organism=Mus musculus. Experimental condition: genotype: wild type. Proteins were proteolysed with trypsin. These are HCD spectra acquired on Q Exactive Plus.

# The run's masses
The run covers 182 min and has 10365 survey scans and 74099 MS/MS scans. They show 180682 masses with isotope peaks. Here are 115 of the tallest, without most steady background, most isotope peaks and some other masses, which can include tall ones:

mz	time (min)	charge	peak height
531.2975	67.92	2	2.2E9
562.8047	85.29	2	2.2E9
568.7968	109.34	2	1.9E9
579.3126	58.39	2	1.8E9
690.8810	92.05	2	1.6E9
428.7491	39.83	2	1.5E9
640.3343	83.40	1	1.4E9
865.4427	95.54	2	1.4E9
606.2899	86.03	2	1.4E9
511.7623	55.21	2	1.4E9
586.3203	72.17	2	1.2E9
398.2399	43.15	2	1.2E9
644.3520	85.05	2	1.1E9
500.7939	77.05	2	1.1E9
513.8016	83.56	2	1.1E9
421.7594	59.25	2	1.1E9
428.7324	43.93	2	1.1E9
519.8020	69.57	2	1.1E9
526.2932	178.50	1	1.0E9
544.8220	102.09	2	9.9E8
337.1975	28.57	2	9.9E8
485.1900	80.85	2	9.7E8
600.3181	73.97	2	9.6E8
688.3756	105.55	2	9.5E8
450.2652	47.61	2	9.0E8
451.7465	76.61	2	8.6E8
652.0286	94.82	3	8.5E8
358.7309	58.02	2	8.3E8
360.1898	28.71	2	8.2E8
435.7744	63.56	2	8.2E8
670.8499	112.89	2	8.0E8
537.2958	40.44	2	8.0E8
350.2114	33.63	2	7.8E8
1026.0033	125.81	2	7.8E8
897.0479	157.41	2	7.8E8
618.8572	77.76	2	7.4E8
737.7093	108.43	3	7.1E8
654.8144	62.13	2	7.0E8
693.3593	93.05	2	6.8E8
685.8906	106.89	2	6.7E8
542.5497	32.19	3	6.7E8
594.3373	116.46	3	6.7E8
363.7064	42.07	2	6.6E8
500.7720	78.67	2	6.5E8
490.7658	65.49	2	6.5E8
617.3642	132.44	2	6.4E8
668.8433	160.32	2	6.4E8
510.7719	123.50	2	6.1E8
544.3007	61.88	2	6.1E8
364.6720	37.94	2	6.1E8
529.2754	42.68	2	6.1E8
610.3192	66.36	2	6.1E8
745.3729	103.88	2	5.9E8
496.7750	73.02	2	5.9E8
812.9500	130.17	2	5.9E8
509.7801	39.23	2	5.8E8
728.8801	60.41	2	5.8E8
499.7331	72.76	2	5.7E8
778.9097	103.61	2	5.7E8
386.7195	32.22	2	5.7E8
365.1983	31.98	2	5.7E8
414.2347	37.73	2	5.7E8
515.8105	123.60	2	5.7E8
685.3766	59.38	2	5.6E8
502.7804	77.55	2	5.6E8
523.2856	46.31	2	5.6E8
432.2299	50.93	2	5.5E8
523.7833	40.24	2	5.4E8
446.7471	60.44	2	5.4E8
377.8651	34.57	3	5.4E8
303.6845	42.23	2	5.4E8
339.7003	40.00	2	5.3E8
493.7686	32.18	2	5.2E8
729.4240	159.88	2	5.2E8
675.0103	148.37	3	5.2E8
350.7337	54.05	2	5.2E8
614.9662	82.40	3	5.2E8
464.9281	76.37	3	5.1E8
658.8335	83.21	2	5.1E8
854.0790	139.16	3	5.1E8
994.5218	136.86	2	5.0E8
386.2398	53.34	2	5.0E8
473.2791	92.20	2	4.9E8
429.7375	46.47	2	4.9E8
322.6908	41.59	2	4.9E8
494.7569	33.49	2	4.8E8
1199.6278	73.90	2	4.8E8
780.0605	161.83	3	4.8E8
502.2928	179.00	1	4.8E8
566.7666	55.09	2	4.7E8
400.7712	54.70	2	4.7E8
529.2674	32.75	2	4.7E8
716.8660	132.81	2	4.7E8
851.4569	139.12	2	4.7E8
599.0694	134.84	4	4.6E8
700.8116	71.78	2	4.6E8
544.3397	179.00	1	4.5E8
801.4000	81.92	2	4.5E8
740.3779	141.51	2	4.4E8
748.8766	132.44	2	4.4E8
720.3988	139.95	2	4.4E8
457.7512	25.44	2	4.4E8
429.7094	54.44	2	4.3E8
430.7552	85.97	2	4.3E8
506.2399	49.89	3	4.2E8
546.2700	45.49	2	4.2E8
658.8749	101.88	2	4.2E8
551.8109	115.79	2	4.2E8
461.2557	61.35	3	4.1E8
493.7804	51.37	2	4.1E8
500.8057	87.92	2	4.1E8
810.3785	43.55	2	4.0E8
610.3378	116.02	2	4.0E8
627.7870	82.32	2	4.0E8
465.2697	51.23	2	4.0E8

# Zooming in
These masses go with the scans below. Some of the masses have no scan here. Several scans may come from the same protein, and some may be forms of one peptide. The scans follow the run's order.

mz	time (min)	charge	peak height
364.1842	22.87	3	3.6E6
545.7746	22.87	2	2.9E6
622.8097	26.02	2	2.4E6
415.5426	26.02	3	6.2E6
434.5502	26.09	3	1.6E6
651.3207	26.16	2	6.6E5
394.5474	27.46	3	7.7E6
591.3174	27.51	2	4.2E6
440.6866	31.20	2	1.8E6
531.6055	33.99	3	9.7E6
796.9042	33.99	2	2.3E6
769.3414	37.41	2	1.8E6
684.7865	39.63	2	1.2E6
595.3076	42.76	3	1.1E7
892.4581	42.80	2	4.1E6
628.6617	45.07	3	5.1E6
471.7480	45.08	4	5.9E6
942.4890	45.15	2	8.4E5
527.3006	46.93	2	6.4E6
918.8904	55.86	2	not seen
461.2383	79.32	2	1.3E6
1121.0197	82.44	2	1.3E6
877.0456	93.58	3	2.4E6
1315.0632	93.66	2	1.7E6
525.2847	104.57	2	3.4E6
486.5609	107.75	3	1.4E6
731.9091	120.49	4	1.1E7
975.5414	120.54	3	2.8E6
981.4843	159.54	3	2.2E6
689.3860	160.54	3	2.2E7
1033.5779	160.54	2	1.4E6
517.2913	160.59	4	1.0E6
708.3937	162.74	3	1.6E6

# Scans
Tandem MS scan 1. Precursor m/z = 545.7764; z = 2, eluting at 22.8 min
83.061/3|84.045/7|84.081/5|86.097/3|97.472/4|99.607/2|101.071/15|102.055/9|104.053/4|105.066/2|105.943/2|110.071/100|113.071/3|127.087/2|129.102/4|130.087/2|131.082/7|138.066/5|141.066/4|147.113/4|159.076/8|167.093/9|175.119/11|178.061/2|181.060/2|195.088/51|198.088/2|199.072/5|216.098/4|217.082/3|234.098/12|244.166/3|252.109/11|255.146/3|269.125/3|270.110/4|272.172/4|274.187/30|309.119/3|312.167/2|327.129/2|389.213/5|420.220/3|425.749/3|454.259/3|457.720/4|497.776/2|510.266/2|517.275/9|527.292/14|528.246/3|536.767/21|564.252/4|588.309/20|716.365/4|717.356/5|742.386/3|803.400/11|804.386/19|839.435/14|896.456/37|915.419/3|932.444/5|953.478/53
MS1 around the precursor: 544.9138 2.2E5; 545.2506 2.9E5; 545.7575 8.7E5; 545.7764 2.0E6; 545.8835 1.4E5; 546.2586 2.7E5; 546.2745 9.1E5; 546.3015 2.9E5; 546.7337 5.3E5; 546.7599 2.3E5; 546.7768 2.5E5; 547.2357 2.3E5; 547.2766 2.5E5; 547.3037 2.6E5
Leading candidate: HGGPSQPTGPR
Est. probability: 0.99
Next best: none close
Protein: Protein bassoon (Bsn, O88737)
Peak labels:
y1+ 175.119
y2+ 272.172
y5+ 527.292
y7+ 742.386
y8+ 839.435
y8++ 420.220
y9+ 896.456
y10+ 953.478
b2+ 195.088
b3+ 252.109
b6+ 564.252
y2-NH3+ 255.146
y3-NH3+ 312.167
y5-NH3+ 510.266
b3-H2O+ 234.098
a2+ 167.093
parent-H2O++ 536.767
int(TG-CO) 131.082
int(TG-H2O) 141.066
int(TG) 159.076
int(SQ-H2O) 198.088
int(SQ) 216.098
Imm-Q-NH3 84.045
Imm-Q 101.071
Imm-H 110.071

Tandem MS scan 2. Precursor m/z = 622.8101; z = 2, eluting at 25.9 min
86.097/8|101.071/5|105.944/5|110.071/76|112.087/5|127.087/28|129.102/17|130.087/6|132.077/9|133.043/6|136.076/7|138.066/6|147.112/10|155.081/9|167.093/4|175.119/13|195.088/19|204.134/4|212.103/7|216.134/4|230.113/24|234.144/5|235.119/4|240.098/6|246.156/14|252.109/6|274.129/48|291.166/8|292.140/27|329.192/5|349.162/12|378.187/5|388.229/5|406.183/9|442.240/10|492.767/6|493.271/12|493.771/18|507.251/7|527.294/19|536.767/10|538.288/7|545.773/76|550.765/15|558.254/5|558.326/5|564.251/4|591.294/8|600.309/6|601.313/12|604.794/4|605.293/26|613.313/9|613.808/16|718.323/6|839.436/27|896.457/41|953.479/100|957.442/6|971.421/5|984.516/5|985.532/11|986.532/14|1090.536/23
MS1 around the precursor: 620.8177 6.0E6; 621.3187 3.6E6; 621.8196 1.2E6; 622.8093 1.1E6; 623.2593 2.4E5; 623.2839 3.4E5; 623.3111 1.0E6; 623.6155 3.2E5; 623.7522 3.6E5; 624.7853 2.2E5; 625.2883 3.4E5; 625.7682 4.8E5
Relative to scan 1, this peptide measures about 154.07 Da heavier. Shared peaks include scan 1's y1+, y5+, y8+, y9+ and y10+. Moved by the same mass: scan 1's b2+ to 349.162 (b4+ here), b3+ to 406.183 (b5+ here), b6+ to 718.323 (b8+ here).
Leading candidate: GPHGGPSQPTGPR
Est. probability: 0.99
Next best: none close
Protein: Protein bassoon (Bsn, O88737)
Peak labels:
y1+ 175.119
y3+ 329.192
y5+ 527.294
y8+ 839.436
y9+ 896.457
y10+ 953.479
y11+ 1090.536
y11++ 545.773
b2+ 155.081
b3+ 292.140
b4+ 349.162
b5+ 406.183
b8+ 718.323
y11-H2O++ 536.767
b3-H2O+ 274.129
a2+ 127.087
a5+ 378.187
parent-H2O++ 613.808
int(HG-CO) 167.093
int(HG) 195.088
int(GGP) 212.103
int(PH) 235.119
int(HGG) 252.109
Imm-Q 101.071
Imm-H 110.071
Imm-R-NH3 112.087

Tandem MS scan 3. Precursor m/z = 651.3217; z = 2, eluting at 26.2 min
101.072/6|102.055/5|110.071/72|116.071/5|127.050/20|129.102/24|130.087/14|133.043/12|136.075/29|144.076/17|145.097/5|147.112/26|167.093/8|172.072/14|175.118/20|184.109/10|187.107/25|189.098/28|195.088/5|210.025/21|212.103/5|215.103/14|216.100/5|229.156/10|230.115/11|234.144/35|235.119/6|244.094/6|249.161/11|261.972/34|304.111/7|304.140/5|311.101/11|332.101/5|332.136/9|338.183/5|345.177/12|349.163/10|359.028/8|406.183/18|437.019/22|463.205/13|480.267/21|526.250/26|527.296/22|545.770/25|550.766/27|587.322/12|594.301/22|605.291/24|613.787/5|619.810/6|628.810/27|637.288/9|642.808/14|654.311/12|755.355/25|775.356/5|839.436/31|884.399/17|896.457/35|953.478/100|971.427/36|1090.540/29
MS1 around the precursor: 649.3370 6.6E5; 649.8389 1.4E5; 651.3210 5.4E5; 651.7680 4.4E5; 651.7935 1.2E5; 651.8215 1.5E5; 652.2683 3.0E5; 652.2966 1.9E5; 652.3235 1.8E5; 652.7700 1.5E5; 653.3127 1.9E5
Against scan 2, the neutral mass is about 57.02 Da heavier. Recurring here: that scan's y1+, y5+, y8+, y9+, y10+, y11+ and y11++. Shifted by that mass: that scan's b2+ to 212.103, b3+ to 349.163, b4+ to 406.183, b5+ to 463.205, b8+ to 775.356.
Leading candidate: [Carbamidomethyl]-GPHGGPSQPTGPR
Est. probability: 0.85
Next best: none close
Protein: Protein bassoon (Bsn, O88737)
Peak labels:
y1+ 175.118
y5+ 527.296
y8+ 839.436
y9+ 896.457
y10+ 953.478
y11+ 1090.540
y11++ 545.770
y12++ 594.301
b2+ 212.103
b3+ 349.163
b4+ 406.183
b5+ 463.205
b8+ 775.356
a2+ 184.109
parent-NH3++ 642.808
Imm-Q 101.072
Imm-H 110.071

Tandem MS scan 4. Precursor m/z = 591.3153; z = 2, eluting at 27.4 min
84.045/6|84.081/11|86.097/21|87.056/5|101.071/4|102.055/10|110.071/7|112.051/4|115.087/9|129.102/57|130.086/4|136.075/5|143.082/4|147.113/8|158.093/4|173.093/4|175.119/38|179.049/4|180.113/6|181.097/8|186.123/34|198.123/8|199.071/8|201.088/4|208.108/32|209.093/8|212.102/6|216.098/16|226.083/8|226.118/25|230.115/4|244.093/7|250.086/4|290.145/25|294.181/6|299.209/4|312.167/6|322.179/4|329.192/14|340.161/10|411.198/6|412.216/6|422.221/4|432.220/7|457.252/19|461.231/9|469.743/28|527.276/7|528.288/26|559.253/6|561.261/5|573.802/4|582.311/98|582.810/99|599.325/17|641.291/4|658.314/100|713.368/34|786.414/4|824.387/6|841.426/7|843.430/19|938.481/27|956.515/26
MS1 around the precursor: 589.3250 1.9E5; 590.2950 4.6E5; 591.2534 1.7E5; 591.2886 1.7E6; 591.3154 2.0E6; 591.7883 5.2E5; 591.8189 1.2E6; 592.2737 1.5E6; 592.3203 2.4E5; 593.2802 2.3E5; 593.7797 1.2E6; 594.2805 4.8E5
Leading candidate: QPLGKPEQER
Est. probability: 0.99
Next best: none close
Protein: Protein bassoon (Bsn, O88737)
Peak labels:
y1+ 175.119
y3+ 432.220
y4+ 561.261
y5+ 658.314
y6+ 786.414
y7+ 843.430
y7++ 422.221
y8+ 956.515
b2+ 226.118
y1-NH3+ 158.093
y5-NH3+ 641.291
b2-H2O+ 208.108
b2-NH3+ 209.093
b3-NH3+ 322.179
a1+ 101.071
a2+ 198.123
parent-H2O++ 582.311
int(GK) 186.123
int(LGK) 299.209
int(GKPE) 412.216
Imm-E-H2O 84.045
Imm-K-NH3 84.081
Imm-L/I 86.097
Imm-E 102.055
parent-H2O++ isotope 582.810
Probable second peptide in the scan: NEPQNAAGAPGR, 2+, precursor 591.29. Ions: b2+ 244.093, y3+ 329.192, y5+ 457.252, y6+ 528.288, y7+ 599.325, y8+ 713.368, y9+ 841.426, y10+ 938.481

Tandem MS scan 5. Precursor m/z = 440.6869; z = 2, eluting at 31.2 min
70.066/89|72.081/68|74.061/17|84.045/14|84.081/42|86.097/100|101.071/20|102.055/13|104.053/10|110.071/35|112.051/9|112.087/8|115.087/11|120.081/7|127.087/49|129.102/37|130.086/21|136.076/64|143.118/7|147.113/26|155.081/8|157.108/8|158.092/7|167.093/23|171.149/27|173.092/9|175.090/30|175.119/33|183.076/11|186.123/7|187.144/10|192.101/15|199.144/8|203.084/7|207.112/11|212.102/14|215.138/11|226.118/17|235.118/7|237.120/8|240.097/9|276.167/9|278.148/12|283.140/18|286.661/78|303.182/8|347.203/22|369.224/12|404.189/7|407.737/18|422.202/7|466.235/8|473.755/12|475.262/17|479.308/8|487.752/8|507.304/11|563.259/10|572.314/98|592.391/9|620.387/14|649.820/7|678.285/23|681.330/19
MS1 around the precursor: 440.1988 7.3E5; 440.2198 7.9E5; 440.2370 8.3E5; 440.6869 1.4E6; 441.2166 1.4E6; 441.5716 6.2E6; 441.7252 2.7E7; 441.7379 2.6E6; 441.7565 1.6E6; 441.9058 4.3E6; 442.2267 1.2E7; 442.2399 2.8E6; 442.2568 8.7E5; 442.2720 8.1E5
Leading candidate: AMDMEQR
Est. probability: 0.70
Next best: none close
Protein: Glutaminase kidney isoform, mitochondrial (Gls, D3Z7P3), if the peptide is right
Peak labels:
y1+ 175.119
y4+ 563.259
y5+ 678.285
b2+ 203.084
y1-H2O+ 157.108
y1-NH3+ 158.092
a2+ 175.090
Imm-E-H2O 84.045
Imm-Q 101.071
Imm-E 102.055
Imm-M 104.053
Imm-R-NH3 112.087

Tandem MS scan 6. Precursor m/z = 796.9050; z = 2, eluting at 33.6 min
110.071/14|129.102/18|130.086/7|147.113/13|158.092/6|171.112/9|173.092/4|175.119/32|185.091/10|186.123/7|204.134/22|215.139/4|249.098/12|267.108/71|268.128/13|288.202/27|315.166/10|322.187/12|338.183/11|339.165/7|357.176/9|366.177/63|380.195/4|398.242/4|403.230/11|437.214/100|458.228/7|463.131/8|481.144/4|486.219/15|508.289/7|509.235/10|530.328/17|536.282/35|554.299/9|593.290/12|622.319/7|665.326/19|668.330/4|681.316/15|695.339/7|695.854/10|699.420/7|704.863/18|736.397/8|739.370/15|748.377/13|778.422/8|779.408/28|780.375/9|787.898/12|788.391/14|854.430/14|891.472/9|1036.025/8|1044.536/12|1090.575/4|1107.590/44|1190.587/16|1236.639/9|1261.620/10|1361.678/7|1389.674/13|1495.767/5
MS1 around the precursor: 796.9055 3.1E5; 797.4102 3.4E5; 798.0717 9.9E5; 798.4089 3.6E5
Leading candidate: PSTAEPRPPAGEAQGK
Est. probability: 0.99
Next best: none close
Protein: Protein bassoon (Bsn, O88737)
Peak labels:
y1+ 147.113
y2+ 204.134
y4+ 403.230
y9+ 854.430
y11+ 1107.590
y11++ 554.299
y12+ 1236.639
y14++ 704.863
y15+ 1495.767
y15++ 748.377
b2+ 185.091
b4+ 357.176
b5+ 486.219
b7+ 739.370
b12+ 1190.587
b13+ 1261.620
b14+ 1389.674
b14++ 695.339
y1-H2O+ 129.102
y1-NH3+ 130.086
y2-H2O+ 186.123
y3-NH3+ 315.166
y11-NH3+ 1090.575
y14-H2O++ 695.854
b3-H2O+ 268.128
b4-H2O+ 339.165
a14+ 1361.678
parent-H2O++ 787.898
parent-NH3++ 788.391

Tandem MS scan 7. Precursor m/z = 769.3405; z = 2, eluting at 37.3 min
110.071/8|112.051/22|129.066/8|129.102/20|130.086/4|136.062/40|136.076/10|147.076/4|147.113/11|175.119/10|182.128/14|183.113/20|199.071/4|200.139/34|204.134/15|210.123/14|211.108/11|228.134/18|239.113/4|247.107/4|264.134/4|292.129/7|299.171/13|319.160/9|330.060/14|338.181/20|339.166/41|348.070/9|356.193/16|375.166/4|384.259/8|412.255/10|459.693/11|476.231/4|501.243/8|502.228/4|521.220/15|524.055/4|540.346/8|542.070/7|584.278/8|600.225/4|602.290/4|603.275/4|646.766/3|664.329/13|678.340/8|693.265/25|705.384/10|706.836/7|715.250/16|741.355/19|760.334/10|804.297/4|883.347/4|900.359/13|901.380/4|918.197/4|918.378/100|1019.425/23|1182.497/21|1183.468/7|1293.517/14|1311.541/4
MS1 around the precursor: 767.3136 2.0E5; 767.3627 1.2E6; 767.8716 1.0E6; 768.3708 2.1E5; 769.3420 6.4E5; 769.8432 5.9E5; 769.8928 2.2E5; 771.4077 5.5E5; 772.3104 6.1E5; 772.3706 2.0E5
Leading candidate: QVQYTPQGDSDDGK
Est. probability: 0.99
Next best: none close
Protein: Glutaminase kidney isoform, mitochondrial (Gls, D3Z7P3)
Peak labels:
y1+ 147.113
y2+ 204.134
y3+ 319.160
y5+ 521.220
y7+ 693.265
y9+ 918.378
y9++ 459.693
y10+ 1019.425
y11+ 1182.497
b2+ 228.134
b3+ 356.193
y1-H2O+ 129.102
y1-NH3+ 130.086
y8-NH3+ 804.297
y12-NH3+ 1293.517
y12-H2O++ 646.766
b2-H2O+ 210.123
b2-NH3+ 211.108
b3-H2O+ 338.181
b3-NH3+ 339.166
b4-H2O+ 501.243
b4-NH3+ 502.228
b5-H2O+ 602.290
b5-NH3+ 603.275
a2+ 200.139
parent-H2O++ 760.334
int(QY-CO) 264.134
int(QY) 292.129
int(PQGDSD) 600.225
Imm-Y 136.076

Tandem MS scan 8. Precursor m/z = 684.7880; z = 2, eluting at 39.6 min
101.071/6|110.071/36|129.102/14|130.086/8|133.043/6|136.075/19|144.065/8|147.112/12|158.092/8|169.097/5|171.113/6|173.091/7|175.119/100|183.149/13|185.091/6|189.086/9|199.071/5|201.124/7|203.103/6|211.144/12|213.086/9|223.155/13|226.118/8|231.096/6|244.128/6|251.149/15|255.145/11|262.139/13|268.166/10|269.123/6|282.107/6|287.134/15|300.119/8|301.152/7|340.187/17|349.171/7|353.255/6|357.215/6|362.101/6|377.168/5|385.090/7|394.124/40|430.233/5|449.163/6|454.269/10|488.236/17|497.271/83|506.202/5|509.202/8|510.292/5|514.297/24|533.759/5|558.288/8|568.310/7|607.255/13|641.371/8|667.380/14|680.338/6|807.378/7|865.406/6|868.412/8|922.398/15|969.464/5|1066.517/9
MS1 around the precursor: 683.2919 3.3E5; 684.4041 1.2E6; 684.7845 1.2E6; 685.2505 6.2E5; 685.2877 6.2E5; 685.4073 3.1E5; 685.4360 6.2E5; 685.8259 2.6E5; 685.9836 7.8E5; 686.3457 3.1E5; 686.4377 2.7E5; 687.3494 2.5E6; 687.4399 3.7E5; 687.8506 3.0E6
Leading candidate: DTTEDSITEDDK
Est. probability: 0.90
Next best: none close
Protein: Overexpressed in colon carcinoma 1 protein homolog (P0C913)
Peak labels:
y1+ 147.112
y2+ 262.139
y3+ 377.168
y5+ 607.255
y7+ 807.378
y8+ 922.398
y1-H2O+ 129.102
y1-NH3+ 130.086
y2-H2O+ 244.128
b2-H2O+ 199.071
b3-H2O+ 300.119
a2+ 189.086
Probable second peptide in the scan: ETAPTSTYSSPAR, 2+, precursor 684.33. Ions: y1+ 175.119, b2+ 231.096, y6+ 680.338, y8+ 868.412, y9+ 969.464, y10+ 1066.517

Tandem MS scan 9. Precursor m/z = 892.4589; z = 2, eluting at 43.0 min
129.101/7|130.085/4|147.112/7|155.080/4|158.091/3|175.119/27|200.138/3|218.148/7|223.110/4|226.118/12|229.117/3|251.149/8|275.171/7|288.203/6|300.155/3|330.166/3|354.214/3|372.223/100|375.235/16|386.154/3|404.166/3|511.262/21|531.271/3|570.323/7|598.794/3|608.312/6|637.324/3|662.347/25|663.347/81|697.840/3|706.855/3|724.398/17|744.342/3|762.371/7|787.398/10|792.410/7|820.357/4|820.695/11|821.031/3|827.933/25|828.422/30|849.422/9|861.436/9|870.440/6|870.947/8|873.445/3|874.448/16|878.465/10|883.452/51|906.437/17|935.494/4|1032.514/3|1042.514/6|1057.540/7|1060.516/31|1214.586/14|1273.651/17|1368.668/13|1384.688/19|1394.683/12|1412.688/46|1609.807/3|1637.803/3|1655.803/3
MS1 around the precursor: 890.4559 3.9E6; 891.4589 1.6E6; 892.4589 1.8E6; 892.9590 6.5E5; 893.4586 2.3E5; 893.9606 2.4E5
Leading candidate: EAGPRPPGSGPGPGPTPGAK
Est. probability: 0.99
Next best: none close
Protein: Protein bassoon (Bsn, O88737)
Peak labels:
y1+ 147.112
y2+ 218.148
y3+ 275.171
y4+ 372.223
y6+ 570.323
y8+ 724.398
y10+ 878.465
y11+ 935.494
y15+ 1273.651
y15++ 637.324
y18++ 792.410
y19++ 827.933
b5+ 511.262
b6+ 608.312
b9+ 849.422
b10+ 906.437
b12+ 1060.516
b14+ 1214.586
b16+ 1412.688
b16++ 706.855
b19+ 1637.803
y1-H2O+ 129.101
y1-NH3+ 130.085
y2-H2O+ 200.138
y4-H2O+ 354.214
y10-NH3+ 861.436
y13-H2O++ 531.271
b12-H2O+ 1042.514
b14-H2O++ 598.794
b16-H2O+ 1394.683
b16-H2O++ 697.840
a12+ 1032.514
a16+ 1384.688
a19+ 1609.807
parent-H2O++ 883.452
int(GP) 155.080
int(AGP) 226.118

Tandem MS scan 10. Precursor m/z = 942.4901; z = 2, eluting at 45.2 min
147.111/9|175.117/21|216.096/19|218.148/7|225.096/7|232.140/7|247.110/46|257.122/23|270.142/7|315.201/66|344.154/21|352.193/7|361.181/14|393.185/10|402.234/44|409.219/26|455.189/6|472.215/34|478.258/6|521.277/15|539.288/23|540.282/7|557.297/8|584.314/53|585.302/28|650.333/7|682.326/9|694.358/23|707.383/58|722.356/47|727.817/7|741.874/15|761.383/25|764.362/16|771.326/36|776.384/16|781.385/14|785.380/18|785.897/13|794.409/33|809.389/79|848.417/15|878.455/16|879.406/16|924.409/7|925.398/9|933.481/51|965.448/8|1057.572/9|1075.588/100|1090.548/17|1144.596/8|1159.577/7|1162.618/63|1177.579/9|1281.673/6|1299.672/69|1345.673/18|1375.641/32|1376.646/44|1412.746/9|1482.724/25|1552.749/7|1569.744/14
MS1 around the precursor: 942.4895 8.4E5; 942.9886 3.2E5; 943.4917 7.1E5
Leading candidate: SQQQLHSPALSPAHSPAK
Est. probability: 0.99
Next best: none close
Protein: Protein bassoon (Bsn, O88737)
Peak labels:
y1+ 147.111
y2+ 218.148
y3+ 315.201
y4+ 402.234
y5+ 539.288
y7+ 707.383
y8+ 794.409
y11+ 1075.588
y12+ 1162.618
y13+ 1299.672
y13++ 650.333
y14+ 1412.746
b2+ 216.096
b3+ 344.154
b4+ 472.215
b5+ 585.302
b6+ 722.356
b7+ 809.389
b10+ 1090.548
b11+ 1177.579
b13+ 1345.673
b14+ 1482.724
b14++ 741.874
b15+ 1569.744
b15++ 785.380
y5-H2O+ 521.277
y11-H2O+ 1057.572
y12-H2O+ 1144.596
y13-H2O+ 1281.673
b4-NH3+ 455.189
b11-H2O+ 1159.577
b15-NH3+ 1552.749
b15-H2O++ 776.384
a5+ 557.297
a6+ 694.358
a7+ 781.385
parent-H2O++ 933.481
int(HS) 225.096
int(QQ) 257.122
int(HSPA) 393.185

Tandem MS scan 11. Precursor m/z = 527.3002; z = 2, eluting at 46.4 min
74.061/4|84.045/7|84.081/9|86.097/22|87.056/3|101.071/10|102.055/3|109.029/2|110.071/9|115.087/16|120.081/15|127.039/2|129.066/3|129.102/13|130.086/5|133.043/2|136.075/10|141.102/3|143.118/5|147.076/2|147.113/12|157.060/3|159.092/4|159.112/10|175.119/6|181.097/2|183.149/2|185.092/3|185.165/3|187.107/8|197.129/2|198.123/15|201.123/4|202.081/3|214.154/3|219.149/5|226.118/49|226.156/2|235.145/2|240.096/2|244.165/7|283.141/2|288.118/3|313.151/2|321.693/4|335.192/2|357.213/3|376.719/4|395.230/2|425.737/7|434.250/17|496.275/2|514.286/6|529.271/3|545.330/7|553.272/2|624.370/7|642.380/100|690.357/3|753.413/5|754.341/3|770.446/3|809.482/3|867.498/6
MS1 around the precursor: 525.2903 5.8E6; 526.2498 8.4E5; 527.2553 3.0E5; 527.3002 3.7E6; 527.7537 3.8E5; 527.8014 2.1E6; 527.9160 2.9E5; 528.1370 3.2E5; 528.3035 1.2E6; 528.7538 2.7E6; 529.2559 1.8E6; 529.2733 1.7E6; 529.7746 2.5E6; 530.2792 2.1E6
Leading candidate: VSPQPPLSTK
Est. probability: 0.99
Next best: none close
Protein: Protein bassoon (Bsn, O88737)
Peak labels:
y1+ 147.113
y3+ 335.192
y5+ 545.330
y6+ 642.380
y6++ 321.693
y7+ 770.446
y8+ 867.498
y8++ 434.250
b2+ 187.107
y1-H2O+ 129.102
y1-NH3+ 130.086
y6-H2O+ 624.370
y7-NH3+ 753.413
y7-H2O++ 376.719
y8-NH3++ 425.737
a2+ 159.112
int(SP) 185.092
int(PQ-CO) 198.123
int(LS) 201.123
int(PQ) 226.118
int(SPQ) 313.151
int(PPLS) 395.230
int(PPLST) 496.275
Imm-T 74.061
Imm-Q-NH3 84.045
Imm-K-NH3 84.081
Imm-L/I 86.097
Imm-Q 101.071

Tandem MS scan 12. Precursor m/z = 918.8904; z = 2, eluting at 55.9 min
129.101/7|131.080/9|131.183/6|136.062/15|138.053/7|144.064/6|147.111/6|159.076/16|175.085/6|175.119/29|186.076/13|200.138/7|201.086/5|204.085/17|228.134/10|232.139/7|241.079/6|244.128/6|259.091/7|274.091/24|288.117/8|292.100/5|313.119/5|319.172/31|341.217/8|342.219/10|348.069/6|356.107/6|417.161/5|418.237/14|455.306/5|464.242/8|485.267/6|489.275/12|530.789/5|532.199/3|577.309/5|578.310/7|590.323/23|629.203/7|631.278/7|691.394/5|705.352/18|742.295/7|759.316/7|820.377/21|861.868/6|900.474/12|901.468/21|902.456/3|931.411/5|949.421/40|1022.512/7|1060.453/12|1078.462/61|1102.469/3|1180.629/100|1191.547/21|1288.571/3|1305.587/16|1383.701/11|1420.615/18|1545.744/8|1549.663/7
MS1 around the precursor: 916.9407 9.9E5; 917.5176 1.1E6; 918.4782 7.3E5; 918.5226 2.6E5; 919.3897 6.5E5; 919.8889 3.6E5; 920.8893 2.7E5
Leading candidate: SAEEDNLEEDDTAVSGR
Est. probability: 0.99
Next best: none close
Protein: Protein bassoon (Bsn, O88737)
Peak labels:
y1+ 175.119
y2+ 232.139
y3+ 319.172
y4+ 418.237
y5+ 489.275
y6+ 590.323
y7+ 705.352
y8+ 820.377
y9+ 949.421
y10+ 1078.462
y11+ 1191.547
y12+ 1305.587
y13+ 1420.615
y14+ 1549.663
b2+ 159.076
b3+ 288.117
b4+ 417.161
b7+ 759.316
y9-H2O+ 931.411
y10-H2O+ 1060.453
y12-NH3+ 1288.571
b6-NH3+ 629.203
b7-NH3+ 742.295
a2+ 131.080
int(NL-CO) 200.138
int(AE) 201.086
int(NL) 228.134
int(EE-H2O) 241.079
int(VSG) 244.128
int(EE) 259.091

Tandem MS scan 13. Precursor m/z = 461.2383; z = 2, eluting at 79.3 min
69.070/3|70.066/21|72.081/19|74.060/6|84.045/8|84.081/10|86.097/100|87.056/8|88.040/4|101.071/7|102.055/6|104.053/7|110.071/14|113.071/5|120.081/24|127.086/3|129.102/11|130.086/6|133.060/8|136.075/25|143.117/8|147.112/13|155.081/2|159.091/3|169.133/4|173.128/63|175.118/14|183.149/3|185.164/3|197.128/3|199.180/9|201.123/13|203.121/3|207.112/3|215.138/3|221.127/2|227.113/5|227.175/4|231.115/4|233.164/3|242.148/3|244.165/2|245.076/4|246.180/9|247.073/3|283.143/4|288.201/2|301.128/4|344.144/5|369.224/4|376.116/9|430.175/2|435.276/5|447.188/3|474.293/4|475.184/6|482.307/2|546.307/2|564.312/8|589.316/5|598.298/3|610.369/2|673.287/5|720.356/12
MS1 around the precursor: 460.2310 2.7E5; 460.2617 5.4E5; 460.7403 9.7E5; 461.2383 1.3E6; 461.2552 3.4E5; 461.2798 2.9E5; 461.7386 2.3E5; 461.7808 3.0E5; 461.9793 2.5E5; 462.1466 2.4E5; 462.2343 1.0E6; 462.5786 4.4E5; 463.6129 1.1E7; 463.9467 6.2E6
Leading candidate: EDIEFIR
Est. probability: 0.95
Next best: none close
Protein: Aspartate--tRNA ligase, mitochondrial (Dars2, Q8BIP0) (or a close relative)
Peak labels:
y1+ 175.118
y2+ 288.201
y4+ 564.312
b2+ 245.076
y4-H2O+ 546.307
a1+ 102.055
Imm-E-H2O 84.045
Imm-L/I 86.097
Imm-D 88.040
Imm-F 120.081

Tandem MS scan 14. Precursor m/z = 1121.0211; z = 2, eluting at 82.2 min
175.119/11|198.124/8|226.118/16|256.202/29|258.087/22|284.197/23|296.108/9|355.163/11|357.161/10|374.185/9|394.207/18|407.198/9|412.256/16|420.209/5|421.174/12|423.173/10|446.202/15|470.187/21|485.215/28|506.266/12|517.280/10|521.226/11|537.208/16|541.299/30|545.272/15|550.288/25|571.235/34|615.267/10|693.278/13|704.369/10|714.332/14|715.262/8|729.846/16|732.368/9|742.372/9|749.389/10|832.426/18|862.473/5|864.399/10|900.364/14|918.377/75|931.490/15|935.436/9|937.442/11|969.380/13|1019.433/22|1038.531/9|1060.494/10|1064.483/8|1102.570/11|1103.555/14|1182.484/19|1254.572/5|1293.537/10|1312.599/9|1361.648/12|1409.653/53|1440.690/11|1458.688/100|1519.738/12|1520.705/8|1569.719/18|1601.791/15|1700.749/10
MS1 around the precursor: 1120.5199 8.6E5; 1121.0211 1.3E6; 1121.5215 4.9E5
Compared with scan 7, this peptide measures about 703.36 Da heavier. Shared peaks include that scan's y5+, y7+, y9+, y10+ and y11+. Moved by the same mass: that scan's b2+ to 931.490 (b7+ here).
Leading candidate: [Carbamidomethyl]-ILQEYQVQYTPQGDSDDGK
Est. probability: 0.75
Next best: none close
Protein: Glutaminase kidney isoform, mitochondrial (Gls, D3Z7P3), if the peptide is right
Peak labels:
y5+ 521.226
y7+ 693.278
y9+ 918.377
y10+ 1019.433
y11+ 1182.484
y15+ 1700.749
b2+ 284.197
b3+ 412.256
b4+ 541.299
b5+ 704.369
b6+ 832.426
b7+ 931.490
y9-H2O+ 900.364
y12-NH3+ 1293.537
a2+ 256.202
int(QEY) 421.174

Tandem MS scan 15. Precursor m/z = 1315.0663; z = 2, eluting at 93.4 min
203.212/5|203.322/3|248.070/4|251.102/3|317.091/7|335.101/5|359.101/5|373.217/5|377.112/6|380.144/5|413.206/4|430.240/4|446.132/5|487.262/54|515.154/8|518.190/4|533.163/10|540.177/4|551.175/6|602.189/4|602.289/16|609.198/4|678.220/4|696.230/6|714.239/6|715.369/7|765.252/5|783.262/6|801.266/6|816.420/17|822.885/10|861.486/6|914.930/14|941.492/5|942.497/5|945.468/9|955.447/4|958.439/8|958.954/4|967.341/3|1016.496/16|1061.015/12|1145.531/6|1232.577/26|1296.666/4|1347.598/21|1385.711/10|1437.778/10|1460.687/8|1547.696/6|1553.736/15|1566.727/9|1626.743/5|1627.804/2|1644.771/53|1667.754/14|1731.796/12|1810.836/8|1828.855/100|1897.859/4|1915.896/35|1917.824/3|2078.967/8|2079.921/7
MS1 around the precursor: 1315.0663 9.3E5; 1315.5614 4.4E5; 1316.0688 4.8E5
Leading candidate: SSC[Carbamidomethyl]SEYSPSPSLDSEAETLDGGPTR
Est. probability: 0.99
Next best: none close
Protein: Protein bassoon (Bsn, O88737)
Peak labels:
y3+ 373.217
y4+ 430.240
y5+ 487.262
y6+ 602.289
y7+ 715.369
y8+ 816.420
y9+ 945.468
y10+ 1016.496
y11+ 1145.531
y12+ 1232.577
y13+ 1347.598
y14+ 1460.687
y15+ 1547.696
y16+ 1644.771
y16++ 822.885
y17+ 1731.796
y18+ 1828.855
y18++ 914.930
y19+ 1915.896
y19++ 958.439
y20+ 2078.967
b3+ 335.101
b5+ 551.175
b6+ 714.239
b7+ 801.266
y16-H2O+ 1626.743
y18-H2O+ 1810.836
y19-H2O+ 1897.859
b3-H2O+ 317.091
b5-H2O+ 533.163
b6-H2O+ 696.230
b7-H2O+ 783.262
b9-H2O+ 967.341
int(SC[Carbamidomethyl]) 248.070
int(YS) 251.102
int(C[Carbamidomethyl]SE-H2O) 359.101
int(C[Carbamidomethyl]SE) 377.112
int(SEY) 380.144
int(C[Carbamidomethyl]SEY) 540.177

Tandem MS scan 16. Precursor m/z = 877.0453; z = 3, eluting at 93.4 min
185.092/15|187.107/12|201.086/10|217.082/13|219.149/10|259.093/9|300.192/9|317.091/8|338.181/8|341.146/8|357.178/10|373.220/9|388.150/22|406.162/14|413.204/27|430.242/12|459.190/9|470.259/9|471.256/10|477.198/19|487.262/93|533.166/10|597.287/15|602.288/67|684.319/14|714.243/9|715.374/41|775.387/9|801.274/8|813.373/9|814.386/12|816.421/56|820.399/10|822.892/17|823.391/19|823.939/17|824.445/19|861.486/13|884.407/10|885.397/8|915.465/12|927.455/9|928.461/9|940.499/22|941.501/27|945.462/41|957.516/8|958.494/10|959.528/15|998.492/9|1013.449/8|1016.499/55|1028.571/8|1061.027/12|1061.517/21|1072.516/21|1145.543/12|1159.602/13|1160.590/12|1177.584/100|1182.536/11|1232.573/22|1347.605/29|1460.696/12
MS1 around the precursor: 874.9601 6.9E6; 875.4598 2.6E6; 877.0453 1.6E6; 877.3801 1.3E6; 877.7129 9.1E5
The same neutral mass as scan 15, in a different charge state and at about the same time. Recurring here: scan 15's y8+, y9+, y10+, y11+, y12+, y13+, y14+ and y16++.
Leading candidate: SSC[Carbamidomethyl]SEYSPSPSLDSEAETLDGGPTR
Est. probability: 0.99
Next best: none close
Protein: Protein bassoon (Bsn, O88737)
Peak labels:
y3+ 373.220
y4+ 430.242
y5+ 487.262
y6+ 602.288
y7+ 715.374
y8+ 816.421
y9+ 945.462
y10+ 1016.499
y11+ 1145.543
y12+ 1232.573
y13+ 1347.605
y14+ 1460.696
y16++ 822.892
b6+ 714.243
b7+ 801.274
y9-H2O+ 927.455
y10-H2O+ 998.492
b3-H2O+ 317.091
b5-H2O+ 533.166
int(SP) 185.092
int(EA) 201.086
int(SE) 217.082
int(PSLD) 413.204
int(EYSP) 477.198
int(PSPSLD) 597.287
y16++ isotope 823.391
y9-H2O+ isotope 928.461

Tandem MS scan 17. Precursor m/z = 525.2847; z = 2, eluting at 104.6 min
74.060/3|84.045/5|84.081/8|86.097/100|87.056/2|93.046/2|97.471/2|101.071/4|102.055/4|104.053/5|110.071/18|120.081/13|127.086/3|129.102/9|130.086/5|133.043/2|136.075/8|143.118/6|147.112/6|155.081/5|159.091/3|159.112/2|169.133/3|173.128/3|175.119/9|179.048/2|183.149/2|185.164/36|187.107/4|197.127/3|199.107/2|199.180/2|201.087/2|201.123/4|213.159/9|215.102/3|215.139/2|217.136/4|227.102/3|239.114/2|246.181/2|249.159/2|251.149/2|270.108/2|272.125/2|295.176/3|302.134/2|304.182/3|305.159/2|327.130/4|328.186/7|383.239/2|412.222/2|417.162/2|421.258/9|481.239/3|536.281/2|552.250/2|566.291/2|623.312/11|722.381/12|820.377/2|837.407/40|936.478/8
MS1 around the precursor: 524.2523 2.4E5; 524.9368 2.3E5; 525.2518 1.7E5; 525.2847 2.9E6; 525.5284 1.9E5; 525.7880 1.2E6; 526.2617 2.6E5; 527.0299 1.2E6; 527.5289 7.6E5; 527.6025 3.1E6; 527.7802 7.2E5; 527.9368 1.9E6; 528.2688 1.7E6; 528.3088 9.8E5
Leading candidate: IVDVSDVFR
Est. probability: 0.99
Next best: none close
Protein: Aspartate--tRNA ligase, mitochondrial (Dars2, Q8BIP0)
Peak labels:
y1+ 175.119
y3+ 421.258
y4+ 536.281
y5+ 623.312
y6+ 722.381
y7+ 837.407
y8+ 936.478
b2+ 213.159
b3+ 328.186
y2-NH3+ 305.159
y7-NH3+ 820.377
a2+ 185.164
int(VS-CO) 159.112
int(VS) 187.107
int(VD) 215.102
int(DVS) 302.134
int(DVSD) 417.162
Imm-L/I 86.097
Imm-F 120.081

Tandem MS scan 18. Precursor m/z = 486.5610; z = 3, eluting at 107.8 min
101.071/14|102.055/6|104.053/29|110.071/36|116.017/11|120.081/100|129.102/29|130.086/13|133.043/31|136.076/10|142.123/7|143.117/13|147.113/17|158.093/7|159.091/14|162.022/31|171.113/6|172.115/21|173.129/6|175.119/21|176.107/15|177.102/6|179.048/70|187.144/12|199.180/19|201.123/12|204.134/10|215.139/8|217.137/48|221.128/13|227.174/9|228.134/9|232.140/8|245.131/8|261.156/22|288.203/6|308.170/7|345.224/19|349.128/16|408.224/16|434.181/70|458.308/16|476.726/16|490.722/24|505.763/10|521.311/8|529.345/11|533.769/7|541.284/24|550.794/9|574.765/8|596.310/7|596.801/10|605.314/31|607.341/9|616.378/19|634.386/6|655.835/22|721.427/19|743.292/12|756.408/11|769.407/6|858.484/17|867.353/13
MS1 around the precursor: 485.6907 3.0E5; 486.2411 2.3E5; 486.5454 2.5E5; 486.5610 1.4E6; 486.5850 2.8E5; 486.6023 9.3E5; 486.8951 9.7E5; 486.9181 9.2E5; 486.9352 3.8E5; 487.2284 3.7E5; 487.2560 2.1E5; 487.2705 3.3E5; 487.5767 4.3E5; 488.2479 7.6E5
Leading candidate: GIHFC[Carbamidomethyl]HDLVSLC[Carbamidomethyl]
Est. probability: 0.65
Next best: none close
Protein: Glutaminase kidney isoform, mitochondrial (Gls, D3Z7P3), if the peptide is right
Peak labels:
y1+ 179.048
b2+ 171.113
b3+ 308.170
b7+ 867.353
b7++ 434.181
b8++ 490.722
b10-H2O++ 574.765
a2+ 143.117
Imm-H 110.071
Imm-F 120.081
Imm-C(cam) 133.043

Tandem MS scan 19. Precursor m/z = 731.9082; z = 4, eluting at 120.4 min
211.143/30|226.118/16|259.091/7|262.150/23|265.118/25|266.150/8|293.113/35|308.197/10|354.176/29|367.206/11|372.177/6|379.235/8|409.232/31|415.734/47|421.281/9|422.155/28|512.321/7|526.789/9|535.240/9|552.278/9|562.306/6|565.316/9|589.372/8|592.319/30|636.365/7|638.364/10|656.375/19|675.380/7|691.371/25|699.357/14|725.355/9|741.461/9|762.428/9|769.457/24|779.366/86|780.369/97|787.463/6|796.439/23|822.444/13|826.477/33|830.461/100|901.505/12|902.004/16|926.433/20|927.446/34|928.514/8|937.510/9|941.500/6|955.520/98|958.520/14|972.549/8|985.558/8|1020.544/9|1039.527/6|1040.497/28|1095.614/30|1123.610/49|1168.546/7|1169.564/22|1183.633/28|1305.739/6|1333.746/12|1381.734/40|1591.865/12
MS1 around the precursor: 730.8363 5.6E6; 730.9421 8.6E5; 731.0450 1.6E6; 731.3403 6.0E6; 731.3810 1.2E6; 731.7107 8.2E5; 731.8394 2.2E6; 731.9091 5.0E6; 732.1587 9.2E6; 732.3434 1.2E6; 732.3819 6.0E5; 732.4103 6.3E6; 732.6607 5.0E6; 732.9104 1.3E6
Leading candidate: RLLEGSLGEPAPLPLPTPQQPPAGVPHR
Est. probability: 0.99
Next best: none close
Protein: Protein bassoon (Bsn, O88737)
Peak labels:
y3+ 409.232
y5+ 565.316
y6+ 636.365
y7++ 367.206
y8+ 830.461
y8++ 415.734
y9+ 958.520
y11+ 1183.633
y11++ 592.319
y13+ 1381.734
y13++ 691.371
y15+ 1591.865
y15++ 796.439
y17++ 901.505
y19++ 985.558
b4+ 512.321
b6+ 656.375
b7+ 769.457
b8+ 826.477
b9+ 955.520
b10++ 526.789
b11+ 1123.610
b11++ 562.306
b13+ 1333.746
y9-NH3+ 941.500
y18-NH3++ 928.514
b6-H2O+ 638.364
b9-H2O+ 937.510
a7+ 741.461
a11+ 1095.614
int(PL) 211.143
int(PQ) 226.118
int(PAP) 266.150
int(PLP) 308.197
int(PQQ) 354.176
int(PAPL) 379.235
int(PLPL) 421.281
int(PTPQQ) 552.278
int(PAPLPL) 589.372
y17++ isotope 902.004
Probable second peptide in the scan: YEELFPAFSDSR, 2+, precursor 730.84. Ions: y2+ 262.150, b2+ 293.113, b3+ 422.155, b4+ 535.240, y7+ 779.366, y8+ 926.433

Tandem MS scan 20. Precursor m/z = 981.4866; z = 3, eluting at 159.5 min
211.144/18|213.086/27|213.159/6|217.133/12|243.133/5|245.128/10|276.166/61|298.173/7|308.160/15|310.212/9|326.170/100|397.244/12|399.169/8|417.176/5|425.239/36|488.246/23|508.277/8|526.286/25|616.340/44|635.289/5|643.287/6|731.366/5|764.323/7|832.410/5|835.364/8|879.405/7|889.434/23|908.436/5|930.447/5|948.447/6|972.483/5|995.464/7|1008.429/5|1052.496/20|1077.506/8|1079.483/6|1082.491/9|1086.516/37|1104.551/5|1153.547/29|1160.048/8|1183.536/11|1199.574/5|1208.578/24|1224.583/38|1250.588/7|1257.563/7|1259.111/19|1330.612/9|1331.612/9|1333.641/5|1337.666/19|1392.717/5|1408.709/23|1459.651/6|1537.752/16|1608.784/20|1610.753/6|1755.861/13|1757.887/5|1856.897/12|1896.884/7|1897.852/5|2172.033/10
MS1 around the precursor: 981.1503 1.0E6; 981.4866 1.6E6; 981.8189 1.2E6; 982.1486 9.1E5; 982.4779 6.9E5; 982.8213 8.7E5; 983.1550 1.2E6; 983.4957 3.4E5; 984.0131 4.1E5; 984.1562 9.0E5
Leading candidate: DPLVTPFPSMTFAEALATYGTDKPDTR selected as M+1
Est. probability: 0.99
Next best: none close
Protein: Aspartate--tRNA ligase, mitochondrial (Dars2, Q8BIP0)
Peak labels:
y2+ 276.166
y4+ 488.246
y5+ 616.340
y6+ 731.366
y7+ 832.410
y8+ 889.434
y9+ 1052.496
y10+ 1153.547
y11+ 1224.583
y12+ 1337.666
y13+ 1408.709
y14+ 1537.752
y15+ 1608.784
y16+ 1755.861
y17+ 1856.897
y20+ 2172.033
y20++ 1086.516
y21++ 1160.048
y22++ 1208.578
y23++ 1259.111
b2+ 213.086
b3+ 326.170
b4+ 425.239
b5+ 526.286
b12+ 1333.641
y20-H2O++ 1077.506
y22-H2O++ 1199.574
y23-NH3++ 1250.588
b3-H2O+ 308.160
b5-H2O+ 508.277
a3+ 298.173
a4+ 397.244
int(PL) 211.144
int(LV) 213.159
int(PF-CO) 217.133
int(PF) 245.128
int(PLV) 310.212
int(PSMT) 417.176
int(PSMTFA) 635.289

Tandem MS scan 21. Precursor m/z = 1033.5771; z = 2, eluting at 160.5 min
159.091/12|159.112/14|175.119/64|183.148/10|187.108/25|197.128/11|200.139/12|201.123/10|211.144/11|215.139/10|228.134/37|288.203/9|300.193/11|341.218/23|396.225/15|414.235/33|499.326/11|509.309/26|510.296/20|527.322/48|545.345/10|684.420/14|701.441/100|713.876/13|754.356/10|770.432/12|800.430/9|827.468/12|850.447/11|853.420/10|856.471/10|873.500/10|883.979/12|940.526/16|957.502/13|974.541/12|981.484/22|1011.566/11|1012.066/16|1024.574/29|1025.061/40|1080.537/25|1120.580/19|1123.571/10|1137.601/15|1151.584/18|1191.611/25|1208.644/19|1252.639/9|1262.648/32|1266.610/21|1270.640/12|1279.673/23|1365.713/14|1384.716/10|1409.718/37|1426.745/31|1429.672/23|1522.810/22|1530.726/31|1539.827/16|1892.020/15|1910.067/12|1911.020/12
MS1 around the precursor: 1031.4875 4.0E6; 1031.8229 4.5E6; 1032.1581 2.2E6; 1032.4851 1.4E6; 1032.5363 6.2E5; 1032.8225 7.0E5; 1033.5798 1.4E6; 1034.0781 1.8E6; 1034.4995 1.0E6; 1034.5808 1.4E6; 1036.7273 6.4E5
Leading candidate: SVINLLFAAYTGDVSALRR
Est. probability: 0.99
Next best: none close
Protein: Glutaminase kidney isoform, mitochondrial (Gls, D3Z7P3)
Peak labels:
y1+ 175.119
y6+ 701.441
y8+ 873.500
y9+ 974.541
y10+ 1137.601
y11+ 1208.644
y12+ 1279.673
y13+ 1426.745
y13++ 713.876
y14+ 1539.827
y16++ 883.979
y17++ 940.526
b2+ 187.108
b3+ 300.193
b4+ 414.235
b5+ 527.322
b13+ 1365.713
b18+ 1892.020
y6-NH3+ 684.420
y8-NH3+ 856.471
y9-NH3+ 957.502
y10-NH3+ 1120.580
y11-NH3+ 1191.611
y12-NH3+ 1262.648
y13-NH3+ 1409.718
y14-NH3+ 1522.810
b4-H2O+ 396.225
b5-H2O+ 509.309
b5-NH3+ 510.296
a2+ 159.112
a5+ 499.326
parent-H2O++ 1024.574
parent-NH3++ 1025.061
int(IN-CO) 200.139
int(IN) 228.134
int(INL) 341.218

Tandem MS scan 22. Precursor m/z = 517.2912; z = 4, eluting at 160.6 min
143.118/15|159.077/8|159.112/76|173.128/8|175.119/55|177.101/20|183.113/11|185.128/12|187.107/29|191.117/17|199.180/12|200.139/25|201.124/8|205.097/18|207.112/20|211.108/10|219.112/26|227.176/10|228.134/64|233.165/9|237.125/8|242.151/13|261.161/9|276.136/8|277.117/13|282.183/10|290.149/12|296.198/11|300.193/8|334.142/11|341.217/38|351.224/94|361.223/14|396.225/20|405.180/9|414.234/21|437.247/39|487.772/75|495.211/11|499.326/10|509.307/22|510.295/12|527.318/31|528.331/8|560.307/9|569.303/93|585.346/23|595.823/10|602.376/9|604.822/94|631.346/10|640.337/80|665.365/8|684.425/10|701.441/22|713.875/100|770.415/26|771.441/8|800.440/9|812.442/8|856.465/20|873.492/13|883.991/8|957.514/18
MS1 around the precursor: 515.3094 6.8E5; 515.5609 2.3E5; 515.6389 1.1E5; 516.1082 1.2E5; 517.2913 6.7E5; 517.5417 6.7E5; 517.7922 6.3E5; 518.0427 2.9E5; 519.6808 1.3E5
Same neutral mass as scan 21, at another charge and at about the same time. The peaks in common include that scan's b2+, b3+, b4+, b5+, y1+, y6+, y8+ and y13++.
Leading candidate: SVINLLFAAYTGDVSALRR
Est. probability: 0.99
Next best: none close
Protein: Glutaminase kidney isoform, mitochondrial (Gls, D3Z7P3)
Peak labels:
y1+ 175.119
y5+ 602.376
y6+ 701.441
y6++ 351.224
y8+ 873.492
y8++ 437.247
y9++ 487.772
y10++ 569.303
y11++ 604.822
y12++ 640.337
y13++ 713.875
y14++ 770.415
b2+ 187.107
b3+ 300.193
b4+ 414.234
b5+ 527.318
y5-NH3+ 585.346
y8-NH3+ 856.465
y9-NH3+ 957.514
y11-H2O++ 595.823
b3-H2O+ 282.183
b4-H2O+ 396.225
b5-H2O+ 509.307
b5-NH3+ 510.295
a2+ 159.112
a5+ 499.326
int(TG) 159.077
int(AL) 185.128
int(FA-CO) 191.117
int(LL-CO) 199.180
int(IN-CO) 200.139
int(FA) 219.112
int(LL) 227.176
int(IN) 228.134
int(LF-CO) 233.165
int(LF) 261.161
int(FAA) 290.149
int(INL) 341.217

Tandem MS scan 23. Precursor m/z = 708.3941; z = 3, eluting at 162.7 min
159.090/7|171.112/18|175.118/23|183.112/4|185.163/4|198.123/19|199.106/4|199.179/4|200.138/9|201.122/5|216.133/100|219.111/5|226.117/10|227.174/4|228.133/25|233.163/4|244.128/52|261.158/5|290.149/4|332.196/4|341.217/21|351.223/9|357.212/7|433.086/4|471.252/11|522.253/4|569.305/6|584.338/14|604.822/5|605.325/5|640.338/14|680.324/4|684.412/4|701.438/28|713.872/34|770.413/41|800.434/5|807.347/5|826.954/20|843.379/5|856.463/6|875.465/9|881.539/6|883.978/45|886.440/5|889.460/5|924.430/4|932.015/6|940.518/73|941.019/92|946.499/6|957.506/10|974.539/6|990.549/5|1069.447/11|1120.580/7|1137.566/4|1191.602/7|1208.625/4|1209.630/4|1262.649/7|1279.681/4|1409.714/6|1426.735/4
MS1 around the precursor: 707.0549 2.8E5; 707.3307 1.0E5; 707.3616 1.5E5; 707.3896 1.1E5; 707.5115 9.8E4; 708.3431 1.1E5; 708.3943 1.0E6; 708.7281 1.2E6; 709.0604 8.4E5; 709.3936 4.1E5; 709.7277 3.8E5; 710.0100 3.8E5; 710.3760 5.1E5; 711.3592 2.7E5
Against scan 21, this peptide measures about 57.02 Da heavier. The peaks in common include that scan's y1+, y6+, y9+, y11+, y13+, y13++, y16++ and y17++. Shifted by that mass: that scan's b2+ to 244.128, b3+ to 357.212, b4+ to 471.252, b5+ to 584.338.
Leading candidate: [Carbamidomethyl]-SVINLLFAAYTGDVSALRR
Est. probability: 0.70
Next best: none close
Protein: Glutaminase kidney isoform, mitochondrial (Gls, D3Z7P3), if the peptide is right
Peak labels:
y1+ 175.118
y6+ 701.438
y6++ 351.223
y9+ 974.539
y10++ 569.305
y11+ 1208.625
y11++ 604.822
y12++ 640.338
y13+ 1426.735
y13++ 713.872
y14++ 770.413
y15++ 826.954
y16++ 883.978
y17++ 940.518
b2+ 244.128
b3+ 357.212
b4+ 471.252
b5+ 584.338
y6-NH3+ 684.412
y8-NH3+ 856.463
y9-NH3+ 957.506
y11-NH3+ 1191.602
y12-NH3+ 1262.649
y13-NH3+ 1409.714
y16-NH3++ 875.465
b2-H2O+ 226.117
a2+ 216.133
int(LL-CO) 199.179
int(IN-CO) 200.138
int(FA) 219.111
int(LL) 227.174
int(IN) 228.133
int(LF-CO) 233.163
int(LF) 261.158
int(FAA) 290.149
int(LFA) 332.196
int(INL) 341.217
y11++ isotope 605.325
y17++ isotope 941.019
y11+ isotope 1209.630

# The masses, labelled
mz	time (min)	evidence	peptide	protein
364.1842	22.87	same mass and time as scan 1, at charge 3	HGGPSQPTGPR	Bsn
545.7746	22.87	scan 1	HGGPSQPTGPR	Bsn
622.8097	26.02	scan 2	GPHGGPSQPTGPR	Bsn
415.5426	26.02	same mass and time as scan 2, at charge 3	GPHGGPSQPTGPR	Bsn
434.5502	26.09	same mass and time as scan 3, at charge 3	[Carbamidomethyl]-GPHGGPSQPTGPR	Bsn
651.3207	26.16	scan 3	[Carbamidomethyl]-GPHGGPSQPTGPR	Bsn
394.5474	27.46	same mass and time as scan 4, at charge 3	QPLGKPEQER	Bsn
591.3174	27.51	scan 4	QPLGKPEQER	Bsn
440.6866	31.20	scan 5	AMDMEQR (uncertain)	Gls, if the peptide is right
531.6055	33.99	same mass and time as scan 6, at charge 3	PSTAEPRPPAGEAQGK	Bsn
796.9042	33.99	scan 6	PSTAEPRPPAGEAQGK	Bsn
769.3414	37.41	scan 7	QVQYTPQGDSDDGK	Gls
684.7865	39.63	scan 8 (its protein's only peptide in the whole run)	DTTEDSITEDDK	Overexpressed in colon carcinoma 1 protein homolog (P0C913) (rests on one peptide)
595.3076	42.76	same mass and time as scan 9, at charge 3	EAGPRPPGSGPGPGPTPGAK	Bsn
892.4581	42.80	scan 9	EAGPRPPGSGPGPGPTPGAK	Bsn
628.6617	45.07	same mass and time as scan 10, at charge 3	SQQQLHSPALSPAHSPAK	Bsn
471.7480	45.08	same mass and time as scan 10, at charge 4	SQQQLHSPALSPAHSPAK	Bsn
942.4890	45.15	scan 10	SQQQLHSPALSPAHSPAK	Bsn
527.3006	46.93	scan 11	VSPQPPLSTK	Bsn
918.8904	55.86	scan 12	SAEEDNLEEDDTAVSGR	Bsn
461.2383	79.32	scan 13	EDIEFIR	Dars2 (or a close relative)
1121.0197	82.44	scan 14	[Carbamidomethyl]-ILQEYQVQYTPQGDSDDGK (uncertain)	Gls, if the peptide is right
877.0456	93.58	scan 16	SSC[Carbamidomethyl]SEYSPSPSLDSEAETLDGGPTR	Bsn
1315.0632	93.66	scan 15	SSC[Carbamidomethyl]SEYSPSPSLDSEAETLDGGPTR	Bsn
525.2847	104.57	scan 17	IVDVSDVFR	Dars2
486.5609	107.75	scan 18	GIHFC[Carbamidomethyl]HDLVSLC[Carbamidomethyl] (uncertain)	Gls, if the peptide is right
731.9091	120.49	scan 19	RLLEGSLGEPAPLPLPTPQQPPAGVPHR	Bsn
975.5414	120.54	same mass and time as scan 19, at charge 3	RLLEGSLGEPAPLPLPTPQQPPAGVPHR	Bsn
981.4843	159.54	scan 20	DPLVTPFPSMTFAEALATYGTDKPDTR selected as M+1	Dars2
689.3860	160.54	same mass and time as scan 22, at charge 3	SVINLLFAAYTGDVSALRR	Gls
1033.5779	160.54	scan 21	SVINLLFAAYTGDVSALRR	Gls
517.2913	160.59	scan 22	SVINLLFAAYTGDVSALRR	Gls
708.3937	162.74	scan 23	[Carbamidomethyl]-SVINLLFAAYTGDVSALRR (uncertain)	Gls, if the peptide is right

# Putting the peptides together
- Scans 1, 2, 3, 4, 6, 9, 10, 11, 12, 15, 16 and 19: 10 peptides of Protein bassoon (Bsn, O88737). These scans cover residues 235-262, 300-325, 392-411, 518-545, 865-881, 1131-1155 and 1220-1232 of its 3942 residues.
- Scans 7, 21 and 22: 2 peptides of Glutaminase kidney isoform, mitochondrial (Gls, D3Z7P3). These scans cover residues 558-576 and 648-661 of its 674 residues. Scans 5, 14, 18 and 23 may belong here too.
- Scans 13, 17 and 20: 3 peptides of Aspartate--tRNA ligase, mitochondrial (Dars2, Q8BIP0). These scans cover residues 309-335, 340-348 and 381-387 of its 653 residues. 1 of the peptides could also come from a close relative.